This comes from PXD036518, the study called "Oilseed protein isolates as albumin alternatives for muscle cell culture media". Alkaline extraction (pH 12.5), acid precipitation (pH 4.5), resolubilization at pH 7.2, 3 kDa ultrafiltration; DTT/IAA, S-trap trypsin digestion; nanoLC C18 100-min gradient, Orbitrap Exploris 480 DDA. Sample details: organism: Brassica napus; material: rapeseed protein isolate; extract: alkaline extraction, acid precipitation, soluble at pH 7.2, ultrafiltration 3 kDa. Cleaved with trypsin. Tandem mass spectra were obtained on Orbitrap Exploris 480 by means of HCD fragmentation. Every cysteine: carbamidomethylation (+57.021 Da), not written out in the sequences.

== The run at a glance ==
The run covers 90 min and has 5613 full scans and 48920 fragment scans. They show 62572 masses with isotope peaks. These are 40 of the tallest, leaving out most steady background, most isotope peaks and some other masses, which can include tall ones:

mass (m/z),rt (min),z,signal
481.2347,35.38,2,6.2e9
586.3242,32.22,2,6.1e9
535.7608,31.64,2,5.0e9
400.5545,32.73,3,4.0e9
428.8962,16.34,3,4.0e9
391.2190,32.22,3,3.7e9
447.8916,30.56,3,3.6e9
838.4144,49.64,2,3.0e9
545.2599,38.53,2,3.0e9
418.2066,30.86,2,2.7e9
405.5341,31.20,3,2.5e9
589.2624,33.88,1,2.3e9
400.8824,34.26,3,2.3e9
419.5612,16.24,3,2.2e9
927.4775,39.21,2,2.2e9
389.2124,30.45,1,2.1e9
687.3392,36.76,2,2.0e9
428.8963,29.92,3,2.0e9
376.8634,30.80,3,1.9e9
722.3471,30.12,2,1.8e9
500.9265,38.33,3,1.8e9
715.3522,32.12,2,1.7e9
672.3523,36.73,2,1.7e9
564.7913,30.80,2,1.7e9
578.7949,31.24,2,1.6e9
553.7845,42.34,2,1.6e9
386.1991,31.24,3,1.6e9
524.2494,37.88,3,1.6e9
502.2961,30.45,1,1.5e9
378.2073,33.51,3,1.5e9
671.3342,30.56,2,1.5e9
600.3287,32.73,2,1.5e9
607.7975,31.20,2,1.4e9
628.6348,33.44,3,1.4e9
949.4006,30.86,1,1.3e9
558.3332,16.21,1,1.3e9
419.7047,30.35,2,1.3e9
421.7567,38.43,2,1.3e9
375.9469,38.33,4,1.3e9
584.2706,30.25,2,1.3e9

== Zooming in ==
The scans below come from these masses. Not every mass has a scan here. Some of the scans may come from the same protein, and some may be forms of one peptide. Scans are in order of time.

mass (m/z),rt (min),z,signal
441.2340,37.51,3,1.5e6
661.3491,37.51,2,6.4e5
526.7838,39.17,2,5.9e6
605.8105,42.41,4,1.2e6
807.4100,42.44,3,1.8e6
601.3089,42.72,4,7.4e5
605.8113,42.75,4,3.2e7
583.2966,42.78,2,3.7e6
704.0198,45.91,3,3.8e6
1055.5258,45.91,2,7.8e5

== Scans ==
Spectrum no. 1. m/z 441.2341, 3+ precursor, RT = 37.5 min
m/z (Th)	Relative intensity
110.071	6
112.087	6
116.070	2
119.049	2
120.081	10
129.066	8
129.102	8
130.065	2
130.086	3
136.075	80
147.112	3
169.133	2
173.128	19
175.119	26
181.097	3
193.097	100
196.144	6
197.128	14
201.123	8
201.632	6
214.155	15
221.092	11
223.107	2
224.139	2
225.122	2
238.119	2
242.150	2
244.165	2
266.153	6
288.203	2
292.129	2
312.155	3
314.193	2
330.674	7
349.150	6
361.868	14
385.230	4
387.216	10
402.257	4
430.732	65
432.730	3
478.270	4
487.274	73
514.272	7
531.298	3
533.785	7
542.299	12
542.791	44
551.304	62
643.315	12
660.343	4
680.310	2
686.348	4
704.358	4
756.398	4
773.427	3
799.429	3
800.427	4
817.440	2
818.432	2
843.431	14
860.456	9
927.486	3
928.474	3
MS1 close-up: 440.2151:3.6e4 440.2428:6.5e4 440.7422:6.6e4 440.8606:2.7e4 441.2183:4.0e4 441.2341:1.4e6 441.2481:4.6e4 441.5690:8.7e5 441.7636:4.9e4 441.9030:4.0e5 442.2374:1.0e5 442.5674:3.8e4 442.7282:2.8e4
Candidates, best first:
#1 GYQISLEEARR (99%)
From: Cruciferin (CRUA, P11090) (or a close relative)
What each peak is:
* 112.087 = imm. R-NH3
* 136.075 = imm. Y
* 173.128 = IS-CO internal
* 175.119 = y1+
* 193.097 = a2+
* 201.123 = IS internal
* 201.632 = y3++
* 214.155 = QI-CO internal
* 221.092 = b2+
* 242.150 = QI internal
* 266.153 = y4++
* 292.129 = YQ internal
* 314.193 = y2-NH3+
* 330.674 = y5++
* 349.150 = b3+
* 385.230 = y3-NH3+
* 387.216 = y6++
* 402.257 = y3+
* 430.732 = y7++
* 478.270 = y8-H2O++
* 487.274 = y8++
* 514.272 = y4-NH3+
* 531.298 = y4+
* 542.299 = y9-H2O++
* 542.791 = y9-NH3++
* 551.304 = y9++
* 643.315 = y5-NH3+
* 660.343 = y5+
* 756.398 = y6-NH3+
* 773.427 = y6+
* 843.431 = y7-NH3+
* 860.456 = y7+

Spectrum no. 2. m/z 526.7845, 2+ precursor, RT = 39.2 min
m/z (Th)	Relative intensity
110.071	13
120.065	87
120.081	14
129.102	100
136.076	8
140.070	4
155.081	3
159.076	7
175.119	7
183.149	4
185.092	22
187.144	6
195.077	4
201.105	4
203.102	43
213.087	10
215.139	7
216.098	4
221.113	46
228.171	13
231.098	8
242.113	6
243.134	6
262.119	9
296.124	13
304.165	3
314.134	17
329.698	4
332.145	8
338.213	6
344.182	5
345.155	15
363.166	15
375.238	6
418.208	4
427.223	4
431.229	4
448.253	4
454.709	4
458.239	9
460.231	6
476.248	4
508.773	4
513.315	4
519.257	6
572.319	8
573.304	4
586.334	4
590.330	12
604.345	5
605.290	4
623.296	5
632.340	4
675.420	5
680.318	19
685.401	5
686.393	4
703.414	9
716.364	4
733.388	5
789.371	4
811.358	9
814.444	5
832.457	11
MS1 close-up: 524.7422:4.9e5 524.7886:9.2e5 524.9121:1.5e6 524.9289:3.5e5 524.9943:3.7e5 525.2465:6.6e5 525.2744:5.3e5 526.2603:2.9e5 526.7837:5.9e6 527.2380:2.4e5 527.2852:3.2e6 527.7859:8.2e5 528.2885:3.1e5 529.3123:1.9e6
Candidates, best first:
#1 VKFNTIETT (98%)
From: Cruciferin (CRUA, P11090) (or a close relative)
What each peak is:
* 120.065 = y1+
* 120.081 = imm. F
* 203.102 = y2-H2O+
* 221.113 = y2+
* 228.171 = b2+
* 332.145 = y3-H2O+
* 344.182 = TIE internal
* 345.155 = FNT-H2O internal
* 363.166 = FNT internal
* 375.238 = b3+
* 476.248 = FNTI internal
* 572.319 = b5-H2O+
* 573.304 = b5-NH3+
* 590.330 = b5+
* 675.420 = a6+
* 685.401 = b6-H2O+
* 686.393 = b6-NH3+
* 703.414 = b6+
* 814.444 = b7-H2O+
* 832.457 = b7+

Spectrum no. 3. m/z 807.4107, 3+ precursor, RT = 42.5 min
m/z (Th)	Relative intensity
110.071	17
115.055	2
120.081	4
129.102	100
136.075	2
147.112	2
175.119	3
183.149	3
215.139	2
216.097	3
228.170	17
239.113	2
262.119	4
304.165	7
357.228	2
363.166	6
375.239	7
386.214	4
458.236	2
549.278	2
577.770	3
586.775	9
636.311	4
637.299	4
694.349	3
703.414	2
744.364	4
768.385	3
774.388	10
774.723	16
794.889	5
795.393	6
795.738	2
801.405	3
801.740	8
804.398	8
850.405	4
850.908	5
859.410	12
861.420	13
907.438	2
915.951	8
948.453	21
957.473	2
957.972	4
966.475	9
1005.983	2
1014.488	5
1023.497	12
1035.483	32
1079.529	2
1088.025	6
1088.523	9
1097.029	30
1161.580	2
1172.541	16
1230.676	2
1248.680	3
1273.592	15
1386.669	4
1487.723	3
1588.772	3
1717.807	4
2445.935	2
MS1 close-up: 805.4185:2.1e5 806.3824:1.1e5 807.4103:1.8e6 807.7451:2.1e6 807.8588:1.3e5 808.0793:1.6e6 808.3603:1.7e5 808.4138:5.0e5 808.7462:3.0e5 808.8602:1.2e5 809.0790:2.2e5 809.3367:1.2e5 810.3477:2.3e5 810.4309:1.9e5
Compared with scan 2, the neutral mass is about 1367.66 Da heavier. Shared peaks include that scan's b2+, b3+ and b6+. Moved by the same mass: scan 2's y1+ to 1487.723 (y15+ here), y2+ to 1588.772 (y16+ here).
Candidates, best first:
#1 VKFNTIETTLTHSSGPASYGGPR (99%)
From: Cruciferin (CRUA, P11090) (or a close relative)
What each peak is:
* 110.071 = imm. H
* 120.081 = imm. F
* 136.075 = imm. Y
* 175.119 = y1+
* 215.139 = TI internal
* 216.097 = NT internal
* 228.170 = b2+
* 239.113 = TH internal
* 262.119 = FN internal
* 357.228 = b3-H2O+
* 363.166 = FNT internal
* 375.239 = b3+
* 386.214 = y4+
* 549.278 = y5+
* 577.770 = y12-H2O++
* 586.775 = y12++
* 636.311 = y6+
* 637.299 = y13++
* 703.414 = b6+
* 744.364 = y15++
* 774.388 = y22+++
* 774.723 = y22+++ M+1
* 794.889 = y16++
* 795.393 = y16++ M+1
* 801.405 = precursor-H2O+++
* 801.740 = precursor-NH3+++
* 804.398 = y8+
* 850.405 = y17-H2O++
* 850.908 = y17-H2O++ M+1
* 859.410 = y17++
* 861.420 = y9+
* 907.438 = y18-NH3++
* 915.951 = y18++
* 948.453 = y10+
* 957.473 = y19-H2O++
* 957.972 = y19-H2O++ M+1
* 966.475 = y19++
* 1014.488 = y20-H2O++
* 1023.497 = y20++
* 1035.483 = y11+
* 1088.025 = y21-H2O++
* 1088.523 = y21-NH3++
* 1097.029 = y21++
* 1172.541 = y12+
* 1230.676 = b11-H2O+
* 1248.680 = b11+
* 1273.592 = y13+
* 1386.669 = y14+
* 1487.723 = y15+
* 1588.772 = y16+
* 1717.807 = y17+

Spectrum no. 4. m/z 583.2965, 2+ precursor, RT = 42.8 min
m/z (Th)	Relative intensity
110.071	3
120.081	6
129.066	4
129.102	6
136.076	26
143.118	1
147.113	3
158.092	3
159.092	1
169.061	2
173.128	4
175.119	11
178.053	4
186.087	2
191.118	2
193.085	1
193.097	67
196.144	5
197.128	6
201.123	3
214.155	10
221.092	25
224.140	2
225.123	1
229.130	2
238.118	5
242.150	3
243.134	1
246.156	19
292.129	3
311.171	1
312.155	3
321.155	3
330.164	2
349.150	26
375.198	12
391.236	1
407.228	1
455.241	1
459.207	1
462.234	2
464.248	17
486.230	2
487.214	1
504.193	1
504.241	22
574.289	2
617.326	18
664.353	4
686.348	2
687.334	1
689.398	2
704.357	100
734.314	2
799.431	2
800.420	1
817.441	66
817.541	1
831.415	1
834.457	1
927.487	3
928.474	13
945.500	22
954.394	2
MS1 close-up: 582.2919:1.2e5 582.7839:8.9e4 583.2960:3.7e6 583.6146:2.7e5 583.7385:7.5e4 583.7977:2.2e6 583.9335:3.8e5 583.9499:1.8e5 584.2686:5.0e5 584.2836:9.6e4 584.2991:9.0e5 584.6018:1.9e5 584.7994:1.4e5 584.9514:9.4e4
Against scan 1, this peptide measures about 156.10 Da lighter. The peaks in common include that scan's b2+, b3+ and y1+. Shifted by that mass: scan 1's y3+ to 246.156 (y2+ here), y4+ to 375.198 (y3+ here), y5+ to 504.241 (y4+ here), y6+ to 617.326 (y5+ here), y7+ to 704.357 (y6+ here).
Candidates, best first:
#1 GYQISLEEAR (99%)
From: Cruciferin (CRUA, P11090) (or a close relative)
What each peak is:
* 136.076 = imm. Y
* 158.092 = y1-NH3+
* 173.128 = IS-CO internal
* 175.119 = y1+
* 193.097 = a2+
* 201.123 = IS internal
* 214.155 = QI-CO internal
* 221.092 = b2+
* 225.123 = LE-H2O internal
* 229.130 = y2-NH3+
* 242.150 = QI internal
* 243.134 = LE internal
* 246.156 = y2+
* 292.129 = YQ internal
* 312.155 = SLE-H2O internal
* 321.155 = a3+
* 330.164 = SLE internal
* 349.150 = b3+
* 375.198 = y3+
* 459.207 = SLEE internal
* 462.234 = b4+
* 464.248 = y8-H2O++
* 486.230 = y4-H2O+
* 487.214 = y4-NH3+
* 504.241 = y4+
* 574.289 = precursor-H2O++
* 617.326 = y5+
* 686.348 = y6-H2O+
* 687.334 = y6-NH3+
* 704.357 = y6+
* 799.431 = y7-H2O+
* 800.420 = y7-NH3+
* 817.441 = y7+
* 927.487 = y8-H2O+
* 928.474 = y8-NH3+
* 945.500 = y8+

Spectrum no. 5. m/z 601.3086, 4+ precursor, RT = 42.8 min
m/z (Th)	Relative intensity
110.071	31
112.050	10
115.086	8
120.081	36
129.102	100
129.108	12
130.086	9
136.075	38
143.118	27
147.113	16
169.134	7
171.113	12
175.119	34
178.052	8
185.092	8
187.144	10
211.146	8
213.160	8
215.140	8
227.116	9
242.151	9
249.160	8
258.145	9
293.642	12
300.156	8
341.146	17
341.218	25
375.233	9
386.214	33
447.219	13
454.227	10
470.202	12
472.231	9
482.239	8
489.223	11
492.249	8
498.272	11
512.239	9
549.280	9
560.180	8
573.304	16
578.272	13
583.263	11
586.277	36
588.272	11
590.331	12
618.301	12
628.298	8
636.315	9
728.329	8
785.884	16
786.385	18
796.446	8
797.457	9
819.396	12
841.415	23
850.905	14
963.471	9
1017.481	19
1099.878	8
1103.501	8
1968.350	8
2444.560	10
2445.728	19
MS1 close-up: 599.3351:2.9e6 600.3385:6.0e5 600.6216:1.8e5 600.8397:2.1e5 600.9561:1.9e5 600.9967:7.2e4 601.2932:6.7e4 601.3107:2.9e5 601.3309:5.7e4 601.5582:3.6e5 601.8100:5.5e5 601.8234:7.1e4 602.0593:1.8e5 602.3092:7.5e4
Candidates, best first:
#1 VKFNTIETTLTHSSGPAS[Dehydrated]YGGPR (30%)
From: Cruciferin (CRUA, P11090) (or a close relative), if the peptide is right
What each peak is:
* 110.071 = imm. H
* 120.081 = imm. F
* 136.075 = imm. Y
* 175.119 = y1+
* 211.146 = b2-NH3+
* 375.233 = b3+
* 386.214 = y4+
* 549.280 = y5+
* 573.304 = b5-NH3+
* 590.331 = b5+
* 618.301 = y6+
* 628.298 = y13++
* 785.884 = y16++
* 786.385 = y8+
* 841.415 = y17-H2O++
* 1017.481 = y11+

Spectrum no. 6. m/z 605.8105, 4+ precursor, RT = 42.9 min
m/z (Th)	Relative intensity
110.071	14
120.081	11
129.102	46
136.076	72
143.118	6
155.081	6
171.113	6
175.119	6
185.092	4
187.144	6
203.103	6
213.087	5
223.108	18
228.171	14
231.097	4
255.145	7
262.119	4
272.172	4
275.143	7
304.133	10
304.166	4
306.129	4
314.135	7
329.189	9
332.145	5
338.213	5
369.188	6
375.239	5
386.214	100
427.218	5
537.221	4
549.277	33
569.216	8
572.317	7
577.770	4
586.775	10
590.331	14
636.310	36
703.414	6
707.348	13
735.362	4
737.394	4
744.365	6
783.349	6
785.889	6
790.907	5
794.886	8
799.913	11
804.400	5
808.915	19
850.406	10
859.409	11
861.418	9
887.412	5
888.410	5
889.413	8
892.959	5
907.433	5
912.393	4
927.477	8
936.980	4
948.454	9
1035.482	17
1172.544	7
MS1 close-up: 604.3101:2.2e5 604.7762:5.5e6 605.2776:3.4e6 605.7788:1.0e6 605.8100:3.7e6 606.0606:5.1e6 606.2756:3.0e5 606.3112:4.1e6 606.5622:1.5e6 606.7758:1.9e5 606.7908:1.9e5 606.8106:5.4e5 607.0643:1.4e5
The same neutral mass as scan 3, in a different charge state and at about the same time. Recurring here: that scan's y9+, y10+, y11+, y12+, y12++, y15++, y16++ and y17++.
Candidates, best first:
#1 VKFNTIETTLTHSSGPASYGGPR (99%)
From: Cruciferin (CRUA, P11090) (or a close relative)
What each peak is:
* 110.071 = imm. H
* 120.081 = imm. F
* 136.076 = imm. Y
* 155.081 = GP internal
* 175.119 = y1+
* 185.092 = TT-H2O internal
* 203.103 = TT internal
* 213.087 = ET-H2O internal
* 228.171 = b2+
* 231.097 = ET internal
* 255.145 = y2-NH3+
* 262.119 = FN internal
* 272.172 = y2+
* 275.143 = y5++
* 314.135 = ETT-H2O internal
* 329.189 = y3+
* 332.145 = ETT internal
* 369.188 = y4-NH3+
* 375.239 = b3+
* 386.214 = y4+
* 549.277 = y5+
* 572.317 = b5-H2O+
* 577.770 = y12-H2O++
* 586.775 = y12++
* 590.331 = b5+
* 636.310 = y6+
* 703.414 = b6+
* 707.348 = y7+
* 735.362 = y15-H2O++
* 744.365 = y15++
* 785.889 = y16-H2O++
* 794.886 = y16++
* 799.913 = b15-H2O++
* 804.400 = y8+
* 808.915 = b15++
* 850.406 = y17-H2O++
* 859.409 = y17++
* 861.418 = y9+
* 892.959 = b17++
* 907.433 = y18-NH3++
* 927.477 = b18-H2O++
* 948.454 = y10+
* 1035.482 = y11+
* 1172.544 = y12+

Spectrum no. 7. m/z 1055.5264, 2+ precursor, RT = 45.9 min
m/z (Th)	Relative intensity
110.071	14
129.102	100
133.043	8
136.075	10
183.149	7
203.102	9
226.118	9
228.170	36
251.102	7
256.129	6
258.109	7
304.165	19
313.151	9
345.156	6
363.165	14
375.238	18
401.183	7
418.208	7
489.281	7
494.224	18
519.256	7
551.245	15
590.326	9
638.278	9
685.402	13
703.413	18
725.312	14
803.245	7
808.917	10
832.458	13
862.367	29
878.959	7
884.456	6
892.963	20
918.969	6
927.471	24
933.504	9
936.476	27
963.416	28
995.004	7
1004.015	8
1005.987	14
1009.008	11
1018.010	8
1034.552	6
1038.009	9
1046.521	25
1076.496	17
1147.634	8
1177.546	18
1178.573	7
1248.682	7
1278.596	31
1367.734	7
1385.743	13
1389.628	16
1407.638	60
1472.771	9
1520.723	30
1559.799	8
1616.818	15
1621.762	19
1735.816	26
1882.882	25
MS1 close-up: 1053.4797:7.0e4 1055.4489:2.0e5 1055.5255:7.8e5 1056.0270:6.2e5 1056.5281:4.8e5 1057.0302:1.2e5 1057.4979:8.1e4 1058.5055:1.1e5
Relative to scan 3, the neutral mass is about 310.17 Da lighter. Shared peaks include that scan's b2+, b3+, b6+ and b11+. Moved by the same mass: that scan's y8+ to 494.224 (y5+ here), y9+ to 551.245 (y6+ here), y10+ to 638.278 (y7+ here), y11+ to 725.312 (y8+ here), y12+ to 862.367 (y9+ here).
Candidates, best first:
#1 VKFNTIETTLTHSSGPASYG (99%)
From: Cruciferin (CRUA, P11090) (or a close relative)
What each peak is:
* 110.071 = imm. H
* 136.075 = imm. Y
* 203.102 = TT internal
* 226.118 = GPA internal
* 228.170 = b2+
* 251.102 = SY internal
* 256.129 = PAS internal
* 313.151 = SGPA internal
* 345.156 = FNT-H2O internal
* 363.165 = FNT internal
* 375.238 = b3+
* 489.281 = b4+
* 494.224 = y5+
* 551.245 = y6+
* 590.326 = b5+
* 638.278 = y7+
* 685.402 = b6-H2O+
* 703.413 = b6+
* 725.312 = y8+
* 808.917 = b15++
* 832.458 = b7+
* 862.367 = y9+
* 884.456 = b17-NH3++
* 892.963 = b17++
* 927.471 = b18-H2O++
* 933.504 = b8+
* 936.476 = b18++
* 963.416 = y10+
* 1005.987 = y19++
* 1009.008 = b19-H2O++
* 1018.010 = b19++
* 1034.552 = b9+
* 1046.521 = precursor-H2O++
* 1076.496 = y11+
* 1147.634 = b10+
* 1177.546 = y12+
* 1248.682 = b11+
* 1278.596 = y13+
* 1367.734 = b12-H2O+
* 1385.743 = b12+
* 1389.628 = y14-H2O+
* 1407.638 = y14+
* 1472.771 = b13+
* 1520.723 = y15+
* 1559.799 = b14+
* 1616.818 = b15+
* 1621.762 = y16+
* 1735.816 = y17+
* 1882.882 = y18+

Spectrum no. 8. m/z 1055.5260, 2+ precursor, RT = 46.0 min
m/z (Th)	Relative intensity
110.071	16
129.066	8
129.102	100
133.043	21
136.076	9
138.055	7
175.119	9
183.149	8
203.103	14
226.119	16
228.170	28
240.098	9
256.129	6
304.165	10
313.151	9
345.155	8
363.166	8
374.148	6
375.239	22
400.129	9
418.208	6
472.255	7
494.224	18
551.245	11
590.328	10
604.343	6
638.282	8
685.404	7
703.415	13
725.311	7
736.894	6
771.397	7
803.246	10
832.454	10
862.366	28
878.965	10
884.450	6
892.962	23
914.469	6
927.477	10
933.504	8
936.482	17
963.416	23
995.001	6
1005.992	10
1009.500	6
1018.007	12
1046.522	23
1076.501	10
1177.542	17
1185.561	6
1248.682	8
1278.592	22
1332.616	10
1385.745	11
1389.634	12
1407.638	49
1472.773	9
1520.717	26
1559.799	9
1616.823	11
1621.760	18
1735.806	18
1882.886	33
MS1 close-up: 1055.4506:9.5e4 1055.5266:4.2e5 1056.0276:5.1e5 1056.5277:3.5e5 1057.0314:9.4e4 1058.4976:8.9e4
The same precursor as scan 7 and at about the same time. Shared peaks include scan 7's y12+, y13+, y14+, y15+, y16+, y17+, y18+ and y19++.
Candidates, best first:
#1 VKFNTIETTLTHSSGPASYG (99%)
From: Cruciferin (CRUA, P11090) (or a close relative)
What each peak is:
* 110.071 = imm. H
* 136.076 = imm. Y
* 203.103 = TT internal
* 226.119 = GPA internal
* 228.170 = b2+
* 256.129 = PAS internal
* 313.151 = SGPA internal
* 345.155 = FNT-H2O internal
* 363.166 = FNT internal
* 375.239 = b3+
* 472.255 = b4-NH3+
* 494.224 = y5+
* 551.245 = y6+
* 590.328 = b5+
* 638.282 = y7+
* 685.404 = b6-H2O+
* 703.415 = b6+
* 725.311 = y8+
* 736.894 = b13++
* 771.397 = b14-H2O++
* 832.454 = b7+
* 862.366 = y9+
* 884.450 = b17-NH3++
* 892.962 = b17++
* 927.477 = b18-H2O++
* 933.504 = b8+
* 936.482 = b18++
* 963.416 = y10+
* 1005.992 = y19++
* 1009.500 = b19-NH3++
* 1018.007 = b19++
* 1046.522 = precursor-H2O++
* 1076.501 = y11+
* 1177.542 = y12+
* 1248.682 = b11+
* 1278.592 = y13+
* 1385.745 = b12+
* 1389.634 = y14-H2O+
* 1407.638 = y14+
* 1472.773 = b13+
* 1520.717 = y15+
* 1559.799 = b14+
* 1616.823 = b15+
* 1621.760 = y16+
* 1735.806 = y17+
* 1882.886 = y18+

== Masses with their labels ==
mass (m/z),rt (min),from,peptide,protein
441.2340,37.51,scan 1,GYQISLEEARR,CRUA (or a close relative)
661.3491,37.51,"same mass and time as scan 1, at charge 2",GYQISLEEARR,CRUA (or a close relative)
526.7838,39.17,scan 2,VKFNTIETT,CRUA (or a close relative)
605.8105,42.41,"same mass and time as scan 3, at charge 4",VKFNTIETTLTHSSGPASYGGPR,CRUA (or a close relative)
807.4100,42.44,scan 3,VKFNTIETTLTHSSGPASYGGPR,CRUA (or a close relative)
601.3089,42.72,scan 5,VKFNTIETTLTHSSGPAS[Dehydrated]YGGPR (only a guess),"CRUA (or a close relative), if the peptide is right"
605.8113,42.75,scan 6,VKFNTIETTLTHSSGPASYGGPR,CRUA (or a close relative)
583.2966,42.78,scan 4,GYQISLEEAR,CRUA (or a close relative)
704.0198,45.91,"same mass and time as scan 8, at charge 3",VKFNTIETTLTHSSGPASYG,CRUA (or a close relative)
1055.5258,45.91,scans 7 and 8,VKFNTIETTLTHSSGPASYG,CRUA (or a close relative)

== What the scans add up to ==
- Scans 1, 2, 3, 4, 6, 7 and 8: 5 peptides of Cruciferin (CRUA, P11090). These scans cover residues 451-484 of its 488 residues. Each could also come from a close relative. Scan 5 may belong here too.